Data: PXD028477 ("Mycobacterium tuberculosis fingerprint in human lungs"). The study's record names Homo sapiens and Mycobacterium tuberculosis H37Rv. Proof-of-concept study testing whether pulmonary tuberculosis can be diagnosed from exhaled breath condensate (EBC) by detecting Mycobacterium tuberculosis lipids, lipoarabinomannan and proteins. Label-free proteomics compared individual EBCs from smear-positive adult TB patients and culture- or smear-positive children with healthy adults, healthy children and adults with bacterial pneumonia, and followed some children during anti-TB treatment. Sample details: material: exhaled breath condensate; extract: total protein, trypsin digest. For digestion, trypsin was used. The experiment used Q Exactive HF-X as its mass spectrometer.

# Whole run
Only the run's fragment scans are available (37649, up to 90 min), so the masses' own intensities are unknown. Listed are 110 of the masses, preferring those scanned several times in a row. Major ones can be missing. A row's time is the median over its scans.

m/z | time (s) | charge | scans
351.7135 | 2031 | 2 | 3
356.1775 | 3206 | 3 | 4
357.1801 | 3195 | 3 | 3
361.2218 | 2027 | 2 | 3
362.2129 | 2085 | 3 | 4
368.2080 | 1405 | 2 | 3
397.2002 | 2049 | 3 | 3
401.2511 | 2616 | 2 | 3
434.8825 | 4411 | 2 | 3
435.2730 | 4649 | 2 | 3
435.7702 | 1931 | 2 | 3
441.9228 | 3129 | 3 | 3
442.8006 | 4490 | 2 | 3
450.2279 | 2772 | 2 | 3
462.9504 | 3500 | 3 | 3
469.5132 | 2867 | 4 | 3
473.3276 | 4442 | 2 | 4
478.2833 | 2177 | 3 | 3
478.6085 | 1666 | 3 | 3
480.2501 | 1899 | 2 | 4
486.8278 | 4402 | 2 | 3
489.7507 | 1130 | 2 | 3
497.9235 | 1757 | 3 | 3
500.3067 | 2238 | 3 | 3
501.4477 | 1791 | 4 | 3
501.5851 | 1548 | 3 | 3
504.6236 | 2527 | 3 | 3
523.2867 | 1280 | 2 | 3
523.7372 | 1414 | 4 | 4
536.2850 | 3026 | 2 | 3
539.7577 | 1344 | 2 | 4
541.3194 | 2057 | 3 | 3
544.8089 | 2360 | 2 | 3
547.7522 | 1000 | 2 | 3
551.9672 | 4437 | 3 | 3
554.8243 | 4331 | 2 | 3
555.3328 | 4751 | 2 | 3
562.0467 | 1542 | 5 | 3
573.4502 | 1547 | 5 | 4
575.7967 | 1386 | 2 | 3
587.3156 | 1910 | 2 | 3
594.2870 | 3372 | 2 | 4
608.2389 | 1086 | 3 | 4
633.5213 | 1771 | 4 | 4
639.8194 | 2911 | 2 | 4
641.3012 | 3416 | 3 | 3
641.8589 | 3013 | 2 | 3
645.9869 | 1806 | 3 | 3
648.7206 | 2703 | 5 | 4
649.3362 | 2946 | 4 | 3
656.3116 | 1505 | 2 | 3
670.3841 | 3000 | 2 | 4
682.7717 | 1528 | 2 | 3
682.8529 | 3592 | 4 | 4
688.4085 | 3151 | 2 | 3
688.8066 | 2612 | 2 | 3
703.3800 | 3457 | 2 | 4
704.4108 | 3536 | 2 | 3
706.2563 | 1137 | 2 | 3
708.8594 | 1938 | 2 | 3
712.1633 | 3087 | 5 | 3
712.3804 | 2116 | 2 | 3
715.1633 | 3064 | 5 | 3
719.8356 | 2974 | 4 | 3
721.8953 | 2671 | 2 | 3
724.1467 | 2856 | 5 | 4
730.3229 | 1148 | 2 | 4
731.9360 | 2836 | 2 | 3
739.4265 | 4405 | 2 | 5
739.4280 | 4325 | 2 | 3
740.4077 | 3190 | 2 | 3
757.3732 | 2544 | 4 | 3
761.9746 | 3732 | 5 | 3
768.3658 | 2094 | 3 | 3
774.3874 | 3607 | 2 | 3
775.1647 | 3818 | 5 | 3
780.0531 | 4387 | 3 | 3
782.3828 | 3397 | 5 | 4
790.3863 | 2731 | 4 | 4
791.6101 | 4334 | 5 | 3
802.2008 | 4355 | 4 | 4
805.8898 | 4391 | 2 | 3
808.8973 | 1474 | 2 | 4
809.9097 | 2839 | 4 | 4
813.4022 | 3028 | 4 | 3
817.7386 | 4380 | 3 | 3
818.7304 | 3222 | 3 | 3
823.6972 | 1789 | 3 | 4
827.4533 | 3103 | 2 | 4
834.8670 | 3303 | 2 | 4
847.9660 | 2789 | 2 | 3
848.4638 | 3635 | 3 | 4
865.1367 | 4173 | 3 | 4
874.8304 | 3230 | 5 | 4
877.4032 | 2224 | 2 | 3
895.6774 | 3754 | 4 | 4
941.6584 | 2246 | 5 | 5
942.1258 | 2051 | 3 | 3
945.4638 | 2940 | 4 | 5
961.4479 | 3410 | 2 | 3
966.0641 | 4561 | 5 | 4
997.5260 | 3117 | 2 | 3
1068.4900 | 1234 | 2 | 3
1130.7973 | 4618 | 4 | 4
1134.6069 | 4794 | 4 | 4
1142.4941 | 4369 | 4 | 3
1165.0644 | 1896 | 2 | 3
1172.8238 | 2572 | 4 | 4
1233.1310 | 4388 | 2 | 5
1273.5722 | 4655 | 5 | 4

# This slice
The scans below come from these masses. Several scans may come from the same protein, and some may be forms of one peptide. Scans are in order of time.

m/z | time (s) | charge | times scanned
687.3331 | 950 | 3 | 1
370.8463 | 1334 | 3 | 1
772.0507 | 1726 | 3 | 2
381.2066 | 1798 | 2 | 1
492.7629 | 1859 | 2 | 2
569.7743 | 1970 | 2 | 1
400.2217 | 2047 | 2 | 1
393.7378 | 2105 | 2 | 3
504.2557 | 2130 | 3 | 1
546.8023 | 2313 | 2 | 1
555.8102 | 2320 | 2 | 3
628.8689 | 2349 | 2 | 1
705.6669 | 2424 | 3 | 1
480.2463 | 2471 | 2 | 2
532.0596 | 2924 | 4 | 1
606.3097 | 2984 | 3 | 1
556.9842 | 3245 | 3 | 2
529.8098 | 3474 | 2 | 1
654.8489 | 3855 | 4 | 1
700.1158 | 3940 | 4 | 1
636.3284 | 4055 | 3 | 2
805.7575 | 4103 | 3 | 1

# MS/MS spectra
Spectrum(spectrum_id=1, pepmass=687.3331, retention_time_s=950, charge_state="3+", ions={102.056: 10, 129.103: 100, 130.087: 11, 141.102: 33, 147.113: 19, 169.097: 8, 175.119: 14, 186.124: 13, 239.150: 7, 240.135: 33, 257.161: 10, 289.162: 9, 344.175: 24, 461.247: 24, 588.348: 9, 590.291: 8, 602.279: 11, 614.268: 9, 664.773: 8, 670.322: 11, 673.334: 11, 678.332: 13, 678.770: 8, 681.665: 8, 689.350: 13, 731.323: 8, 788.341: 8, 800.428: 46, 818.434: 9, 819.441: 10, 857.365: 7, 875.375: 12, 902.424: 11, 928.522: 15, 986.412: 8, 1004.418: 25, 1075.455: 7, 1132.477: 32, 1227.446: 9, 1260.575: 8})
Annotated peaks:
175.12 → y(1) +R
289.16 → y(2) +N
461.25 → y(4) +AT
590.29 → y(5) +E
344.18 → y(6)²⁺ +P
800.43 → y(7) +I
928.52 → y(8) +K
902.42 → y(16)²⁺
186.12 → b(1) +[Carbamidomethyl]-K
257.16 → b(2) +A
602.28 → b(5) +TED
731.32 → b(6) +E
788.34 → b(7) +G
875.38 → b(8) +S
1004.42 → b(9) +E
1132.48 → b(10) +Q
1260.58 → b(11) +K
670.32 → y(6)-NH3
239.15 → b(2)-H2O
240.14 → b(2)-NH3
857.37 → b(8)-H2O
986.41 → b(9)-H2O
678.33 → b(12)-H2O²⁺
681.67 → p-NH3³⁺
102.06 → immonium E
Putative peptide: [Carbamidomethyl]-KATEDEGSEQKIPEATNR - 50% or K[Carbamidomethyl]ATEDEGSEQKIPEATNR - 35%
Too few site-determining ions to place the modification firmly.

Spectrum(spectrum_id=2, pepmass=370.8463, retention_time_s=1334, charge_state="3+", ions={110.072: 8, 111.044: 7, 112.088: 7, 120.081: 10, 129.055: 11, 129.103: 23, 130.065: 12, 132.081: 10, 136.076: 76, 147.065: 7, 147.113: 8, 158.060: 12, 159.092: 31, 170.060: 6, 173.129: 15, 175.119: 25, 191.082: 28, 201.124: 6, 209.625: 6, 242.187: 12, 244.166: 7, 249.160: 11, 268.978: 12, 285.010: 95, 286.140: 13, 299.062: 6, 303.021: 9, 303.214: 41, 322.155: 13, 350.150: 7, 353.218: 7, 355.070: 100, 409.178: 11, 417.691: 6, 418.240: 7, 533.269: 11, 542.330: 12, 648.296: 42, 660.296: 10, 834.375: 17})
Annotated peaks:
175.12 → y(1) +R
303.21 → y(2) +K
418.24 → y(3) +D
209.63 → y(3)²⁺
533.27 → y(4) +D
648.30 → y(5) +D
834.38 → y(6) +W
417.69 → y(6)²⁺
409.18 → y(6)-NH3²⁺
249.16 → a(2)
112.09 → immonium R-NH3
136.08 → immonium Y
159.09 → immonium W
Putative peptide: IYWDDDKR - 99%

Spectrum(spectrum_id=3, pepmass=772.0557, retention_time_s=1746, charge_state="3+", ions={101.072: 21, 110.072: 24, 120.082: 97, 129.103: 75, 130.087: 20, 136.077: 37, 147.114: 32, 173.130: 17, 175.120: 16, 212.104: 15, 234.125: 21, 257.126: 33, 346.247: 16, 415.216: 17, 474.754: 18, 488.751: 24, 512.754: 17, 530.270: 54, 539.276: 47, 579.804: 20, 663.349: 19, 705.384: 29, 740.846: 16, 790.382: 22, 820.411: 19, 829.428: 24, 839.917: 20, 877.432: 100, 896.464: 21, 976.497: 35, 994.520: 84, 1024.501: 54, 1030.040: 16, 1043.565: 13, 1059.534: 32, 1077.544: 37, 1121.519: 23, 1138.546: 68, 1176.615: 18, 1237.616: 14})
Annotated peaks:
147.11 → y(1) +K
346.25 → y(3) +AK
705.38 → y(6) +TEE
820.41 → y(7) +D
877.43 → y(8) +G
1024.50 → y(9) +F
512.75 → y(9)²⁺
1138.55 → y(10) +N
1237.62 → y(11) +V
829.43 → b(7)
415.22 → b(7)²⁺
976.50 → b(8) +F
488.75 → b(8)²⁺
1077.54 → b(9) +T
539.28 → b(9)²⁺
1176.62 → b(10) +V
129.10 → y(1)-H2O
130.09 → y(1)-NH3
1121.52 → y(10)-NH3
1059.53 → b(9)-H2O
530.27 → b(9)-H2O²⁺
579.80 → b(10)-H2O²⁺
110.07 → immonium H
120.08 → immonium F
136.08 → immonium Y
Putative peptide: KLYHSEAFTVNFGDTEEAKK - 99%

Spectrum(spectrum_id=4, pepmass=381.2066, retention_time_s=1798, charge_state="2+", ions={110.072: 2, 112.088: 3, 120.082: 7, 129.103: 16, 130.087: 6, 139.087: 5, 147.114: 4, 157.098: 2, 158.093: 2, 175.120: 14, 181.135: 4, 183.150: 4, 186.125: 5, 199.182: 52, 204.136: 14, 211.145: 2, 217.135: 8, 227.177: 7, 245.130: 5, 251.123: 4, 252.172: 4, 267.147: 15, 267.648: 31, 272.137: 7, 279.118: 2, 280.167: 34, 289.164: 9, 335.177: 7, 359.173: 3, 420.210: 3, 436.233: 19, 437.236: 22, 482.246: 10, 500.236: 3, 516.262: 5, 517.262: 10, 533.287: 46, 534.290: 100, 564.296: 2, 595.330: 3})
Annotated peaks:
147.11 → y(1) +K
204.14 → y(2) +G
335.18 → y(3) +M
482.25 → y(4) +F
595.33 → y(5) +L
280.17 → b(3) +S[Dehydrated]PL
129.10 → y(1)-H2O
130.09 → y(1)-NH3
186.13 → y(2)-H2O
139.09 → a(2)
252.17 → a(3)
120.08 → immonium F
Putative peptide: S[Dehydrated]PLFMGK - 85%

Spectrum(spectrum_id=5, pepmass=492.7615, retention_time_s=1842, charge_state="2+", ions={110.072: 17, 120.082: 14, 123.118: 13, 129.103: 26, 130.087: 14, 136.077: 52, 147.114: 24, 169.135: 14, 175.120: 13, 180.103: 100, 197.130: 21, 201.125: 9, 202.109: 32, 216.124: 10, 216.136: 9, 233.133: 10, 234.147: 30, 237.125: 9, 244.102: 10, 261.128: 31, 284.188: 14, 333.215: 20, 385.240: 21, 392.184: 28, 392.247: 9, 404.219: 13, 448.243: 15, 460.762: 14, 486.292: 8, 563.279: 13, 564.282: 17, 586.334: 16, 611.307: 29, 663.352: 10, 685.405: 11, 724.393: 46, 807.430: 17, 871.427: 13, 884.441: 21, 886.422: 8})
Annotated peaks:
147.11 → y(1) +K
234.15 → y(2) +S
333.22 → y(3) +V
448.24 → y(4) +D
611.31 → y(5) +Y
724.39 → y(6) +I
871.43 → y(7) +M[Oxidation]
261.13 → b(2) +LM[Oxidation]
129.10 → y(1)-H2O
130.09 → y(1)-NH3
216.14 → y(2)-H2O
807.43 → y(7)-CH4SO
197.13 → b(2)-CH4SO
233.13 → a(2)
460.76 → p-CH4SO²⁺
392.18 → int. IYD
136.08 → immonium Y
Putative peptide: LM[Oxidation]IYDVSK - 99%

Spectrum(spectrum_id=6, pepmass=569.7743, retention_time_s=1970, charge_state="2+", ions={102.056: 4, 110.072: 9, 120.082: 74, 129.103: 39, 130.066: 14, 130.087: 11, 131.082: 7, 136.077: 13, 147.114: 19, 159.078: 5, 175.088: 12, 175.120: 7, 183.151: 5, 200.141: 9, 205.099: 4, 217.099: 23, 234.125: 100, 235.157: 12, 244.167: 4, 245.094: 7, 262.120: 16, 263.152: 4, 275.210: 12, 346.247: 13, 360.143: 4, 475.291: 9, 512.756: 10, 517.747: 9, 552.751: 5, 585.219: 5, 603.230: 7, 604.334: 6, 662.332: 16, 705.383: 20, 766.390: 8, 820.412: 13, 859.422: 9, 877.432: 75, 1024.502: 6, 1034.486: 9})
Against scan 3, this peptide measures about 1175.61 Da lighter. The peaks in common include scan 3's y(1), y(3), y(6), y(7), y(8), y(9) and y(9)²⁺.
Annotated peaks:
147.11 → y(1) +K
275.21 → y(2) +K
346.25 → y(3) +A
475.29 → y(4) +E
604.33 → y(5) +E
705.38 → y(6) +T
820.41 → y(7) +D
877.43 → y(8) +G
1024.50 → y(9) +F
512.76 → y(9)²⁺
262.12 → b(2) +NF
129.10 → y(1)-H2O
130.09 → y(1)-NH3
859.42 → y(8)-H2O
245.09 → b(2)-NH3
234.13 → a(2)
200.14 → int. AK
205.10 → int. FG
360.14 → int. TEE
102.06 → immonium E
120.08 → immonium F
Putative peptide: NFGDTEEAKK - 99%

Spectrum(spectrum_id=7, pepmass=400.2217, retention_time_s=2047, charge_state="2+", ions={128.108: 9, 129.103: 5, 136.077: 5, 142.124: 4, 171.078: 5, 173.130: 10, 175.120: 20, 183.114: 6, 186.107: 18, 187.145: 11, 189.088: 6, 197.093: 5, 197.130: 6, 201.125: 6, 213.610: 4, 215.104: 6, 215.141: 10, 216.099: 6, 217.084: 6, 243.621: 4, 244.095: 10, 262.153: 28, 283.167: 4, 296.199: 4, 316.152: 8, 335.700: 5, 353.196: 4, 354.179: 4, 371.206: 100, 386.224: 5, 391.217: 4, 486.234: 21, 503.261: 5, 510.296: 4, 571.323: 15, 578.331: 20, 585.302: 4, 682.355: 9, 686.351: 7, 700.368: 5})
Annotated peaks:
371.21 → y(3) +SHK
571.32 → y(5) +SL
335.70 → y(6)²⁺ +V
316.15 → b(3) +EVS
129.10 → y(1)-H2O
353.20 → y(3)-H2O
354.18 → y(3)-NH3
201.13 → a(2)
391.22 → p-H2O²⁺
Putative peptide: EVSLSHK - 65%

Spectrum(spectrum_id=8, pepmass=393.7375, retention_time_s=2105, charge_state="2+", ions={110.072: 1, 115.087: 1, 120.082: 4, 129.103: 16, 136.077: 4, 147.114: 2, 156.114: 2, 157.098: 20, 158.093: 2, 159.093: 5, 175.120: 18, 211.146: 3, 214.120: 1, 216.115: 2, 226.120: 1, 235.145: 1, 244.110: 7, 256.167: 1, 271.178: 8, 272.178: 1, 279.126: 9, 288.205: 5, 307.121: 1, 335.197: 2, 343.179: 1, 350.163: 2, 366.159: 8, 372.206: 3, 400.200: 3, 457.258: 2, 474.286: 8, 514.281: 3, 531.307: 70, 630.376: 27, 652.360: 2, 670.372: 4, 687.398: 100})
Annotated peaks:
175.12 → y(1) +R
288.21 → y(2) +I
474.29 → y(3) +W
531.31 → y(4) +G
630.38 → y(5) +V
687.40 → y(6) +G
157.10 → b(2) +VG
256.17 → b(3) +V
158.09 → y(1)-NH3
271.18 → y(2)-NH3
457.26 → y(3)-NH3
514.28 → y(4)-NH3
670.37 → y(6)-NH3
129.10 → a(2)
214.12 → int. GVG
216.12 → int. GW-CO
244.11 → int. GW
343.18 → int. VGW
400.20 → int. GVGW
159.09 → immonium W
Putative peptide: VGVGWIR - 95%

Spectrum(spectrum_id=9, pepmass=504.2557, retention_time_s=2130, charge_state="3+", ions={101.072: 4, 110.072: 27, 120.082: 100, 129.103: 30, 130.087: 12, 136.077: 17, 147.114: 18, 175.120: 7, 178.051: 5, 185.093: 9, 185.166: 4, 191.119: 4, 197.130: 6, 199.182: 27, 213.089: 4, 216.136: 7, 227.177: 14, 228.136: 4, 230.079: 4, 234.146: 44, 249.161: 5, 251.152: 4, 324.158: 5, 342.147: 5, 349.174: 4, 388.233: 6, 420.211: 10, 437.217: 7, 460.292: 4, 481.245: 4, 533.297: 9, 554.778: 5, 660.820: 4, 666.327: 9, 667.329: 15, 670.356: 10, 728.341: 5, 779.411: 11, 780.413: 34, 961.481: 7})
Annotated peaks:
147.11 → y(1) +K
234.15 → y(2) +S
349.17 → y(3) +D
420.21 → y(4) +A
533.30 → y(5) +L
670.36 → y(6) +H
961.48 → y(8) +YQ
481.25 → y(8)²⁺
554.78 → y(9)²⁺ +F
129.10 → y(1)-H2O
130.09 → y(1)-NH3
216.14 → y(2)-H2O
191.12 → a(2)
185.09 → int. T[Dehydrated]T
251.15 → int. HL
437.22 → int. HLAD
101.07 → immonium Q
110.07 → immonium H
120.08 → immonium F
136.08 → immonium Y
Putative peptide: FAT[Dehydrated]TFYQHLADSK - 45% or FATT[Dehydrated]FYQHLADSK - 45%
Too few site-determining ions to place the modification firmly.

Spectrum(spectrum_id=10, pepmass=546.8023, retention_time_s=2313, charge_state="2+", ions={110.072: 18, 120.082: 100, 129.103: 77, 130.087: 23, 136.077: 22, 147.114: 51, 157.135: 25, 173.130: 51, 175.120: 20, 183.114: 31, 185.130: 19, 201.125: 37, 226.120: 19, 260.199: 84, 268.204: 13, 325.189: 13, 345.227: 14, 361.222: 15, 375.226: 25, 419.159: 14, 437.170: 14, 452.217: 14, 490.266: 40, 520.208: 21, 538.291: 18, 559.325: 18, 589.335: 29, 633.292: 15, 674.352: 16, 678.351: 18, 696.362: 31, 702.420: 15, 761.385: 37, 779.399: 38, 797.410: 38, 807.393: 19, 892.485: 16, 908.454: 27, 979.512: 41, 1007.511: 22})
Annotated peaks:
147.11 → y(1) +K
260.20 → y(2) +L
375.23 → y(3) +D
538.29 → y(4) +Y
696.36 → y(6) +GT
779.40 → y(7) +T[Dehydrated]
892.49 → y(8) +I
979.51 → y(9) +S
490.27 → y(9)²⁺
201.13 → b(2) +LS
129.10 → y(1)-H2O
130.09 → y(1)-NH3
678.35 → y(6)-H2O
761.39 → y(7)-H2O
183.11 → b(2)-H2O
173.13 → a(2)
437.17 → int. GTYD
136.08 → immonium Y
Putative peptide: LSIT[Dehydrated]GTYDLK - 65% or LSITGT[Dehydrated]YDLK - 20%
Too few site-determining ions to place the modification firmly.

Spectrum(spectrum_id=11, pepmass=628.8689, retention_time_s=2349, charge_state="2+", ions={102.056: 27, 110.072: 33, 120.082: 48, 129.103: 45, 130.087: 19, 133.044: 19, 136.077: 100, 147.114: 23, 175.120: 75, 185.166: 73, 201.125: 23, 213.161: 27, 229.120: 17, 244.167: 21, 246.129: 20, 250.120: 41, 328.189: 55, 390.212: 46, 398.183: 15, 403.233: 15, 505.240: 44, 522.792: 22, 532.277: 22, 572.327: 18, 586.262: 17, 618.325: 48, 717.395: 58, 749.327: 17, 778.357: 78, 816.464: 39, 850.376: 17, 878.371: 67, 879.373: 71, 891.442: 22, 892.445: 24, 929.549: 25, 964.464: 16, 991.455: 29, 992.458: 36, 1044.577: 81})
Annotated peaks:
175.12 → y(1) +R
403.23 → y(3) +LD
532.28 → y(4) +E
717.40 → y(5) +K[Carbamidomethyl]
816.46 → y(6) +V
929.55 → y(7) +L
1044.58 → y(8) +D
522.79 → y(8)²⁺
572.33 → y(9)²⁺ +V
213.16 → b(2) +IV
328.19 → b(3) +D
185.17 → a(2)
102.06 → immonium E
Putative peptide: IVDLVK[Carbamidomethyl]ELDR - 75%

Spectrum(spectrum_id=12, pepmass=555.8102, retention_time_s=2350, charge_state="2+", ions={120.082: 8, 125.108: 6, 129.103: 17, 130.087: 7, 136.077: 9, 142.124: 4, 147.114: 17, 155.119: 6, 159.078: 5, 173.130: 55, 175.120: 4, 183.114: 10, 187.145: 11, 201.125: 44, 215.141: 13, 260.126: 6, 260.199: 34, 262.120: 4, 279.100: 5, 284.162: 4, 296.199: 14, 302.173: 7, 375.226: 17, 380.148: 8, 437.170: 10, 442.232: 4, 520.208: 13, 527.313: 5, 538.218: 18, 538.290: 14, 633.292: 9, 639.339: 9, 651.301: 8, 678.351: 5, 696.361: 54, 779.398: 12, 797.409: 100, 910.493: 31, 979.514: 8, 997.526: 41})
Annotated peaks:
147.11 → y(1) +K
260.20 → y(2) +L
375.23 → y(3) +D
538.29 → y(4) +Y
639.34 → y(5) +T
696.36 → y(6) +G
797.41 → y(7) +T
910.49 → y(8) +I
997.53 → y(9) +S
201.13 → b(2) +LS
129.10 → y(1)-H2O
130.09 → y(1)-NH3
678.35 → y(6)-H2O
779.40 → y(7)-H2O
979.51 → y(9)-H2O
183.11 → b(2)-H2O
296.20 → b(3)-H2O
173.13 → a(2)
159.08 → int. TG
187.15 → int. IT-CO
215.14 → int. IT
260.13 → int. TGT
279.10 → int. YD
284.16 → int. SIT-H2O
302.17 → int. SIT
380.15 → int. TYD
437.17 → int. GTYD
136.08 → immonium Y
Putative peptide: LSITGTYDLK - 99%

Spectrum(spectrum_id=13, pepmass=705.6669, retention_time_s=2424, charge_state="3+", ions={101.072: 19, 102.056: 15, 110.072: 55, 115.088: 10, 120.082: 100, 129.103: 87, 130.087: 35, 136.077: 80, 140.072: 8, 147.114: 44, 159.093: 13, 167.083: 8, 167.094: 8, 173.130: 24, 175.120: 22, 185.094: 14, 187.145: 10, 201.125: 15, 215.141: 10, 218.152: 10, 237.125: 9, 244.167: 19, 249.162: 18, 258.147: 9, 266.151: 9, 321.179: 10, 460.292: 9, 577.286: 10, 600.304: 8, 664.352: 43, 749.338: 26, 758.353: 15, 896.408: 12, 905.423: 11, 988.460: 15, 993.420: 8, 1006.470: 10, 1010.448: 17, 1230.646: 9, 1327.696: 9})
Annotated peaks:
147.11 → y(1) +K
218.15 → y(2) +A
577.29 → y(5) +TEE
749.34 → y(7) +GD
896.41 → y(8) +F
1010.45 → y(9) +N
758.35 → b(6)
905.42 → b(7) +F
1006.47 → b(8) +T
129.10 → y(1)-H2O
130.09 → y(1)-NH3
201.13 → y(2)-NH3
993.42 → y(9)-NH3
988.46 → b(8)-H2O
249.16 → a(2)
102.06 → immonium E
110.07 → immonium H
120.08 → immonium F
136.08 → immonium Y
Putative peptide: LYH[Carbamidomethyl]SEAFTVNFGDTEEAK - 45% or [Carbamidomethyl]-LYHSEAFTVNFGDTEEAK - 15% or LYHSE[Carbamidomethyl]AFTVNFGDTEEAK - 5%
Too few site-determining ions to place the modification firmly.

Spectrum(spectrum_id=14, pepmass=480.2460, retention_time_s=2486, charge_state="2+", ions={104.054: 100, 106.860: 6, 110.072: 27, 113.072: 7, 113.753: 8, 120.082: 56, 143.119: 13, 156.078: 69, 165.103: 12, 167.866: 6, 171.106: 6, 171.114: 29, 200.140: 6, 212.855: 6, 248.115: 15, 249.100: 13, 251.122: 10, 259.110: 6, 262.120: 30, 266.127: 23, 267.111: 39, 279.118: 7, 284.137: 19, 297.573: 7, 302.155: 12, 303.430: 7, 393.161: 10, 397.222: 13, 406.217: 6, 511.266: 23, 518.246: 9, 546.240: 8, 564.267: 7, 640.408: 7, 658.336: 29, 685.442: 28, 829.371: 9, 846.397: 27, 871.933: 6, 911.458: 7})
Annotated peaks:
156.08 → y(1) +H
284.14 → y(2) +Q
397.22 → y(3) +I
511.27 → y(4) +N
658.34 → y(5) +F
846.40 → y(7) +GM
171.11 → b(2) +LG
302.16 → b(3) +M
266.13 → y(2)-H2O
267.11 → y(2)-NH3
829.37 → y(7)-NH3
546.24 → b(5)-NH3
143.12 → a(2)
251.12 → int. MF-CO
262.12 → int. FN
279.12 → int. MF
393.16 → int. MFN
104.05 → immonium M
110.07 → immonium H
120.08 → immonium F
Putative peptide: LGMFNIQH - 99%

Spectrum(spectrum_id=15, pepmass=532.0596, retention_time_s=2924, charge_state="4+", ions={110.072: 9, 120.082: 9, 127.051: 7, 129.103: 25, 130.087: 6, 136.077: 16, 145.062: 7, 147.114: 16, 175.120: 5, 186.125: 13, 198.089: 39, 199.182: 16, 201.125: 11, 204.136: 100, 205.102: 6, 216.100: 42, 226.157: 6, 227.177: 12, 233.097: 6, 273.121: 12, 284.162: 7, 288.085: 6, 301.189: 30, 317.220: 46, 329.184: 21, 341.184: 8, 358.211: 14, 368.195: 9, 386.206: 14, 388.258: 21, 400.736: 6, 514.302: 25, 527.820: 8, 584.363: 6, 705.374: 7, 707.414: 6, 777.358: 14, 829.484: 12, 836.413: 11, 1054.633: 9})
Annotated peaks:
147.11 → y(1) +K
829.48 → y(7)
1054.63 → y(9) +PK
527.82 → y(9)²⁺
584.36 → y(10)²⁺ +L
288.09 → b(3) +GDD
129.10 → y(1)-H2O
130.09 → y(1)-NH3
201.13 → y(2)-NH3
145.06 → a(2)
Putative peptide: GDDITMVLILPKPEK[Carbamidomethyl]SLAK - 35%

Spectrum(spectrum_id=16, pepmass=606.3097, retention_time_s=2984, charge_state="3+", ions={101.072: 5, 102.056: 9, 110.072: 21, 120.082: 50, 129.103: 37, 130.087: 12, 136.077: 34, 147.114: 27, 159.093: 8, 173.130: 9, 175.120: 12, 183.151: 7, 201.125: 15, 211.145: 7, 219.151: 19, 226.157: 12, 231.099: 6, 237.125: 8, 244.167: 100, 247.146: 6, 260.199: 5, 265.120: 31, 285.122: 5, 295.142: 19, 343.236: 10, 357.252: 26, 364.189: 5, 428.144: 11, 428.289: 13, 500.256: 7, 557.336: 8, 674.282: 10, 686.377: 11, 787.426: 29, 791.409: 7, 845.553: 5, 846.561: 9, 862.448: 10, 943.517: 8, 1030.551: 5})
Annotated peaks:
147.11 → y(1) +K
260.20 → y(2) +L
357.25 → y(3) +P
428.29 → y(4) +A
557.34 → y(5) +E
686.38 → y(6) +E
787.43 → y(7) +T
943.52 → y(9) +GV
1030.55 → y(10) +S
247.15 → b(2) +VF
674.28 → b(7)
129.10 → y(1)-H2O
130.09 → y(1)-NH3
219.15 → a(2)
102.06 → immonium E
120.08 → immonium F
Putative peptide: VFSN[Ammonia-loss]GADLSGVTEEAPLK - 70%

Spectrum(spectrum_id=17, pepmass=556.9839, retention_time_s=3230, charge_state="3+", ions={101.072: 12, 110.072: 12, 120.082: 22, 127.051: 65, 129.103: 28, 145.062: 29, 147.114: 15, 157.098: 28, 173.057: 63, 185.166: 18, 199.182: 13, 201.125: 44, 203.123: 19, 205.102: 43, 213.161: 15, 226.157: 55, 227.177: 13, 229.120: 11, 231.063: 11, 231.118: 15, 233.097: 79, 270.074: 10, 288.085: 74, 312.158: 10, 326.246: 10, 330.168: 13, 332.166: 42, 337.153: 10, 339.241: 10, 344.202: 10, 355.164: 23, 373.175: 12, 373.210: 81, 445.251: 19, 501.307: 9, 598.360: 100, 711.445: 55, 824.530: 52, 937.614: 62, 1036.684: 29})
Annotated peaks:
147.11 → y(1) +K
373.21 → y(3) +PE
501.31 → y(4) +K
598.36 → y(5) +P
711.45 → y(6) +L
824.53 → y(7) +I
937.61 → y(8) +L
1036.68 → y(9) +V
173.06 → b(2) +GD
288.09 → b(3) +D
129.10 → y(1)-H2O
270.07 → b(3)-H2O
145.06 → a(2)
185.17 → int. VL-CO
199.18 → int. LI-CO
201.13 → int. DI-CO
203.12 → int. MV-CO
205.10 → int. TM-CO
213.16 → int. VL
226.16 → int. PK
227.18 → int. LI
229.12 → int. DI
231.06 → int. DD
231.12 → int. MV
233.10 → int. TM
312.16 → int. DIT-H2O
326.25 → int. VLI
330.17 → int. DIT
332.17 → int. TMV
339.24 → int. LPK
344.20 → int. MVL
445.25 → int. ITMV
Putative peptide: GDDITMVLILPKPEK - 99%

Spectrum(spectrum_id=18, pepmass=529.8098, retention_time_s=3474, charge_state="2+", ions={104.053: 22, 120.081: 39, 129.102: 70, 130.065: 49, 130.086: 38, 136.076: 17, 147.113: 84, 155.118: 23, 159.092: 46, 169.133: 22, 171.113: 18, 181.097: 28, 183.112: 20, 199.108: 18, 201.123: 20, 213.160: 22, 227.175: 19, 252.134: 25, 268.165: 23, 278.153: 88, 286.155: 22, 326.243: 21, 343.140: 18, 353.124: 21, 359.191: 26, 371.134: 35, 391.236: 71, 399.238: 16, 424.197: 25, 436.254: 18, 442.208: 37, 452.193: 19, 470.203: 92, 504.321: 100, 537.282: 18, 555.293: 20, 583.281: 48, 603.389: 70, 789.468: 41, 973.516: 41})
Annotated peaks:
147.11 → y(1) +K
278.15 → y(2) +M
391.24 → y(3) +L
504.32 → y(4) +L
603.39 → y(5) +V
789.47 → y(6) +W
201.12 → b(2) +LS
555.29 → b(5) +S[Dehydrated]WV
129.10 → y(1)-H2O
130.09 → y(1)-NH3
183.11 → b(2)-H2O
252.13 → b(3)-H2O
537.28 → b(5)-H2O
213.16 → int. VL
227.18 → int. LL
286.16 → int. WV
326.24 → int. VLL
343.14 → int. SS[Dehydrated]W
399.24 → int. WVL
442.21 → int. SS[Dehydrated]WV
104.05 → immonium M
159.09 → immonium W
Putative peptide: LSS[Dehydrated]WVLLMK - 80% or LS[Dehydrated]SWVLLMK - 10%
Too few site-determining ions to place the modification firmly.

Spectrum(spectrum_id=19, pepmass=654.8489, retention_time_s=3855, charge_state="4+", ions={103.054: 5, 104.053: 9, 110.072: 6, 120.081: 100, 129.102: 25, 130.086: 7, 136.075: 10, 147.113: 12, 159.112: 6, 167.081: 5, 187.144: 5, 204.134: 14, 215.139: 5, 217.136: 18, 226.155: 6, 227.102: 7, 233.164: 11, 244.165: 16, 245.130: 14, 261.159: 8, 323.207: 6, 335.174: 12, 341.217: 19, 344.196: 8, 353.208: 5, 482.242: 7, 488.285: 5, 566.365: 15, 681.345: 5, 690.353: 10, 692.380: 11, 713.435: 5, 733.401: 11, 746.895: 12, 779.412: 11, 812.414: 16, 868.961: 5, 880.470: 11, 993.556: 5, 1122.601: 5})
Against scan 4, this peptide measures about 1854.97 Da heavier. Shared peaks include scan 4's y(1), y(2), y(3) and y(4).
Annotated peaks:
147.11 → y(1) +K
204.13 → y(2) +G
335.17 → y(3) +M
482.24 → y(4) +F
692.38 → y(6) +PL
779.41 → y(7) +S
1122.60 → y(10) +NTK
690.35 → y(12)²⁺ +EQ
746.90 → y(13)²⁺ +I
812.41 → y(14)²⁺ +M
868.96 → y(15)²⁺ +L
733.40 → b(6)
880.47 → b(7) +F
993.56 → b(8) +L
129.10 → y(1)-H2O
130.09 → y(1)-NH3
681.35 → y(12)-H2O²⁺
226.16 → int. KP
233.16 → int. FL-CO
245.13 → int. PF
261.16 → int. FL
344.20 → int. PFV
104.05 → immonium M
120.08 → immonium F
Putative peptide: FNKPFVFLMIEQNTKSPLFMGK - 99%

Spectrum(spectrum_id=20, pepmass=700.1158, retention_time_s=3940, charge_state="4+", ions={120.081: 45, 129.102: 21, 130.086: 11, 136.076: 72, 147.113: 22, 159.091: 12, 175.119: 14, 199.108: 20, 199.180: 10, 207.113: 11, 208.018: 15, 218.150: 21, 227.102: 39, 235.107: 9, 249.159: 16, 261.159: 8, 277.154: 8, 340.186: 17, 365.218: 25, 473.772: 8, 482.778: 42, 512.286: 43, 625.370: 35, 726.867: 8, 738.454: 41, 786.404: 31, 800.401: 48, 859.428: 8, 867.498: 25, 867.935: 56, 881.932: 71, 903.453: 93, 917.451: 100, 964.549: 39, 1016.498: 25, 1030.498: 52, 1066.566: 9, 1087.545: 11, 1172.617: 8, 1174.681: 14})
Annotated peaks: nothing assigned
Putative peptide: no peptide assigned

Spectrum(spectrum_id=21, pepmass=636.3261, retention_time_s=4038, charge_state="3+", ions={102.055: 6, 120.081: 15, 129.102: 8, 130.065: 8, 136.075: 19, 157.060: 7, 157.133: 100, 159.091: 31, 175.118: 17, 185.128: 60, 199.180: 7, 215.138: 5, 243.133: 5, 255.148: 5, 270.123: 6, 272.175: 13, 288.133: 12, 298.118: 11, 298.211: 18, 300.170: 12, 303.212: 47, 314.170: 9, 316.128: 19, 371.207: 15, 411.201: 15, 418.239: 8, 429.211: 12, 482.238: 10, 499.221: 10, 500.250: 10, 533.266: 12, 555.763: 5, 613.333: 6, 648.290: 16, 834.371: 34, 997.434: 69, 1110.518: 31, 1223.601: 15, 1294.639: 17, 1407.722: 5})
Against scan 2, this peptide measures about 796.44 Da heavier. Shared peaks include that scan's y(1), y(2), y(3), y(4), y(5) and y(6).
Annotated peaks:
175.12 → y(1) +R
303.21 → y(2) +K
418.24 → y(3) +D
533.27 → y(4) +D
648.29 → y(5) +D
834.37 → y(6) +W
997.43 → y(7) +Y
499.22 → y(7)²⁺
1110.52 → y(8) +I
555.76 → y(8)²⁺
1223.60 → y(9) +L
1294.64 → y(10) +A
1407.72 → y(11) +L
185.13 → b(2) +AL
314.17 → b(3) +E
500.25 → b(4) +W
613.33 → b(5) +L
482.24 → b(4)-H2O
157.13 → a(2)
215.14 → int. LE-CO
243.13 → int. LE
272.18 → int. WL-CO
288.13 → int. EW-CO
298.12 → int. EW-H2O
298.21 → int. LAL
300.17 → int. WL
316.13 → int. EW
371.21 → int. WLA
411.20 → int. LEW-H2O
429.21 → int. LEW
102.06 → immonium E
136.08 → immonium Y
159.09 → immonium W
Putative peptide: ALEWLALIYWDDDKR - 99%

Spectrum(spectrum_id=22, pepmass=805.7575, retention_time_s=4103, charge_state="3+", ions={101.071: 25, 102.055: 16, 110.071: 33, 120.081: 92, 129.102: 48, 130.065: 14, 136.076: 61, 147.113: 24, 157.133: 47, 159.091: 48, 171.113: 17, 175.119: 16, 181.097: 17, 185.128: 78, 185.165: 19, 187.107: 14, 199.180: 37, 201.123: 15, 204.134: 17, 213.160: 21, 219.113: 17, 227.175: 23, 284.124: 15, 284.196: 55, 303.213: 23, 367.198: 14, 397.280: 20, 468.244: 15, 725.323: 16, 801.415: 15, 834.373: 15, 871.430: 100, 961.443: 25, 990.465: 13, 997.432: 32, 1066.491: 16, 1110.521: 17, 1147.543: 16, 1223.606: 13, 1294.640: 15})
Annotated peaks:
175.12 → y(1) +R
303.21 → y(2) +K
834.37 → y(6)
997.43 → y(7) +Y
1110.52 → y(8) +I
1223.61 → y(9) +L
1294.64 → y(10) +A
101.07 → a(1)
102.06 → immonium E
136.08 → immonium Y
159.09 → immonium W
Putative peptide: QPPGKALEWLALIYWDDDKR picked at isotope +1 - 85%
Likely also present: IITILEEEVQVSVC[Carbamidomethyl]GLYTYGK (3+), giving y(1) 147.11, y(2) 204.13, b(2) 227.18, y(3) 367.20, y(4) 468.24, y(7) 801.42, y(8) 961.44, y(10) 1147.54

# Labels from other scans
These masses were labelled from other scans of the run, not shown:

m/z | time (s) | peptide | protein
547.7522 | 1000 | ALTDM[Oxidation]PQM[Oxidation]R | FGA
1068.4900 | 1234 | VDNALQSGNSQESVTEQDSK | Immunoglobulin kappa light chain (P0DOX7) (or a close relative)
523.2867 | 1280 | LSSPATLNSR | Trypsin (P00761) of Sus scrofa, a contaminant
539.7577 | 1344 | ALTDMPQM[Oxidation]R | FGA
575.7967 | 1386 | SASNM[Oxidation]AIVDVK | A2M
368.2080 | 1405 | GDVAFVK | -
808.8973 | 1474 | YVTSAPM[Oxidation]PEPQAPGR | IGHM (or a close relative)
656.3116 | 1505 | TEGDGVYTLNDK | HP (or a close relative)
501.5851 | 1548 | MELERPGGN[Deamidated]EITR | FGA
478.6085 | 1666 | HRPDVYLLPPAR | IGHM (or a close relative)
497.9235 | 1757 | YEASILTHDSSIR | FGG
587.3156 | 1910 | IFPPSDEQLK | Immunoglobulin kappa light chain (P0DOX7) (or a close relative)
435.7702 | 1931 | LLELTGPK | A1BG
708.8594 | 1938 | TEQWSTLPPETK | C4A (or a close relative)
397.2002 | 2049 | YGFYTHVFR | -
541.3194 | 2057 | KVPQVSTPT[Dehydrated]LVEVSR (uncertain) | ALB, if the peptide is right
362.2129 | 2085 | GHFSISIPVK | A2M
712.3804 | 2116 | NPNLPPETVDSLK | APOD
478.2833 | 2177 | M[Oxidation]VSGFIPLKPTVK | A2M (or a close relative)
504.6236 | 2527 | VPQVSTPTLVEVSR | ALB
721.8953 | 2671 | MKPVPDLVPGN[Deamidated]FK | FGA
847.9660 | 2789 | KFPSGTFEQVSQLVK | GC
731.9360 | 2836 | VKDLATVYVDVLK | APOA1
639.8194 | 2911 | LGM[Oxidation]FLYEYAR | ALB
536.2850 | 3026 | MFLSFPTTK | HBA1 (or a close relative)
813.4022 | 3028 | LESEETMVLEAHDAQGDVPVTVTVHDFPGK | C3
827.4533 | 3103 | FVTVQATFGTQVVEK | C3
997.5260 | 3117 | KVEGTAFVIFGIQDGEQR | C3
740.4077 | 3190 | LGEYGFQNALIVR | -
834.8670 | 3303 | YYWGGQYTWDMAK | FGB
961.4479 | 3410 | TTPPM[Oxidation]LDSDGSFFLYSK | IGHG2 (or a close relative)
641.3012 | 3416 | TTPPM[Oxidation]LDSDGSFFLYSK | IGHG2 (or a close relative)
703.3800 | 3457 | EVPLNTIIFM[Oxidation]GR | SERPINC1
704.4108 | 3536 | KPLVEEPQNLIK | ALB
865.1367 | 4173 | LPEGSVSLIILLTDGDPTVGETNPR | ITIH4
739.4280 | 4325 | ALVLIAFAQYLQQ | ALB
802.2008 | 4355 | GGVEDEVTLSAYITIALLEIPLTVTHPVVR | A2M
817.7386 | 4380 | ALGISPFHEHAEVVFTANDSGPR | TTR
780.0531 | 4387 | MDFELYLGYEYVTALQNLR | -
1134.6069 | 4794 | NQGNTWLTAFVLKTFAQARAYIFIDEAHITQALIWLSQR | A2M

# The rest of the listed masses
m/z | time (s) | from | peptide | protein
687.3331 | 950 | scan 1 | [Carbamidomethyl]-KATEDEGSEQKIPEATNR (site uncertain) | SERPINC1
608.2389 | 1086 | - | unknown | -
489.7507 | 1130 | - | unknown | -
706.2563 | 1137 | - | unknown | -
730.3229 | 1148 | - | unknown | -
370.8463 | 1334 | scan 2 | IYWDDDKR | IGHV2-5
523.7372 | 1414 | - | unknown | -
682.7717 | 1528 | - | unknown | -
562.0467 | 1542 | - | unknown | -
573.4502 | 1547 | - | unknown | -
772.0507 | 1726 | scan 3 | KLYHSEAFTVNFGDTEEAKK | SERPINA1
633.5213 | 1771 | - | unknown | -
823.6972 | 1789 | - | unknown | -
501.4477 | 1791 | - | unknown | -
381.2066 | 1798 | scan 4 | S[Dehydrated]PLFMGK | SERPINA1
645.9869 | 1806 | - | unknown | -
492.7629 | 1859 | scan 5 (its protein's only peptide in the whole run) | LM[Oxidation]IYDVSK | IGLV2-11 (rests on one peptide)
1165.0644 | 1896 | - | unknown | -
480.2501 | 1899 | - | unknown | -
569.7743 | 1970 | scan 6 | NFGDTEEAKK | SERPINA1
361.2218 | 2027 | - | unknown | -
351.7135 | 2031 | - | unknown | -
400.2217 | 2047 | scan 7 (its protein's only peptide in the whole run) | EVSLSHK (uncertain) | SERPINI2, if the peptide is right (rests on one peptide)
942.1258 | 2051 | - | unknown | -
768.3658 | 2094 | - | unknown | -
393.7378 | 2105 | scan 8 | VGVGWIR | IGHV2-5
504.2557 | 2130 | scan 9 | FAT[Dehydrated]TFYQHLADSK (site uncertain) | SERPINC1
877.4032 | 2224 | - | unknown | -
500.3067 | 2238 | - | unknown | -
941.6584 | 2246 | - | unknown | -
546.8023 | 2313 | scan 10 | LSIT[Dehydrated]GTYDLK (site uncertain) | SERPINA1
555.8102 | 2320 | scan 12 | LSITGTYDLK | SERPINA1
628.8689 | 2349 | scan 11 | IVDLVK[Carbamidomethyl]ELDR (uncertain) | SERPINA1, if the peptide is right
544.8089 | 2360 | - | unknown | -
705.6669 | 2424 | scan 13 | LYH[Carbamidomethyl]SEAFTVNFGDTEEAK (only a guess) | SERPINA1, if the peptide is right
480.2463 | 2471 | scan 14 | LGMFNIQH | SERPINA1
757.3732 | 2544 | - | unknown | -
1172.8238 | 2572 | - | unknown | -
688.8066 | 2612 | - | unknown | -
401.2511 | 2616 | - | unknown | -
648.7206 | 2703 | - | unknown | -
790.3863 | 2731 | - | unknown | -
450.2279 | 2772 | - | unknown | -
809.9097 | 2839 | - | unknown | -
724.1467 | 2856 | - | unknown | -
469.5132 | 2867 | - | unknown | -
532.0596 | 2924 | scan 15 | GDDITMVLILPKPEK[Carbamidomethyl]SLAK (only a guess) | SERPINC1, if the peptide is right
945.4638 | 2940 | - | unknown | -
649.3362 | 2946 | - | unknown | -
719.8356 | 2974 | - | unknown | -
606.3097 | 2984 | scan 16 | VFSN[Ammonia-loss]GADLSGVTEEAPLK (uncertain) | SERPINA1, if the peptide is right
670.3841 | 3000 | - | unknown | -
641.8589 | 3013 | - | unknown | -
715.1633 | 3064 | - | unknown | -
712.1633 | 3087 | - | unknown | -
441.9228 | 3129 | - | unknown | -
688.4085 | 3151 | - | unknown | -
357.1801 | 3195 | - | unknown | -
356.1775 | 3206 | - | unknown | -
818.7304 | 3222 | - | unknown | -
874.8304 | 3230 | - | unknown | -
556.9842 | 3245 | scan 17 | GDDITMVLILPKPEK | SERPINC1
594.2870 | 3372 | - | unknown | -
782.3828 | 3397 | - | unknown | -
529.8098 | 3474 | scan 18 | LSS[Dehydrated]WVLLMK (site uncertain) | SERPINA1
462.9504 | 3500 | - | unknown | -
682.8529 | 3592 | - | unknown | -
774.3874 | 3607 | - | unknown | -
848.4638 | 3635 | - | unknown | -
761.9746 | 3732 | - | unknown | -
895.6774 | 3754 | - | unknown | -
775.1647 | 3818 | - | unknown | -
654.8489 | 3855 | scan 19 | FNKPFVFLMIEQNTKSPLFMGK | SERPINA1
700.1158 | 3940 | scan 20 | unknown | -
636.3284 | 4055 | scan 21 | ALEWLALIYWDDDKR | IGHV2-5
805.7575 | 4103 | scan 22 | QPPGKALEWLALIYWDDDKR picked at isotope +1 | IGHV2-5
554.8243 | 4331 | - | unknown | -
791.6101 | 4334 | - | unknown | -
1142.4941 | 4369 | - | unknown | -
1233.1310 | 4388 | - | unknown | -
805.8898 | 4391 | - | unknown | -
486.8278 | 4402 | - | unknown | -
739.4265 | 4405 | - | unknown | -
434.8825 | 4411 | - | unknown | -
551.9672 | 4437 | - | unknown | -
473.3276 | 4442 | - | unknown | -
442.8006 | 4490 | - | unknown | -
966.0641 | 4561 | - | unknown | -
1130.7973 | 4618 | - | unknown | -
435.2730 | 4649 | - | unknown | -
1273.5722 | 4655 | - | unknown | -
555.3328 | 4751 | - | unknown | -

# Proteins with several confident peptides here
- Scans 1, 9 and 17: 3 peptides of Antithrombin-III (SERPINC1, P01008). These scans cover residues 61-78, 90-102 and 308-322 of its 464 residues. Scan 15 may belong here too.
- Scans 2, 8, 21 and 22: 4 peptides of Immunoglobulin heavy variable 2-5 (IGHV2-5, P01817). These scans cover residues 53-79 of its 119 residues.
- Scans 3, 4, 6, 10, 12, 14, 18 and 19: 7 peptides of Alpha-1-antitrypsin (SERPINA1, P01009). These scans cover residues 160-179, 248-255, 259-267, 315-324 and 390-411 of its 418 residues. Scans 11, 13 and 16 may belong here too.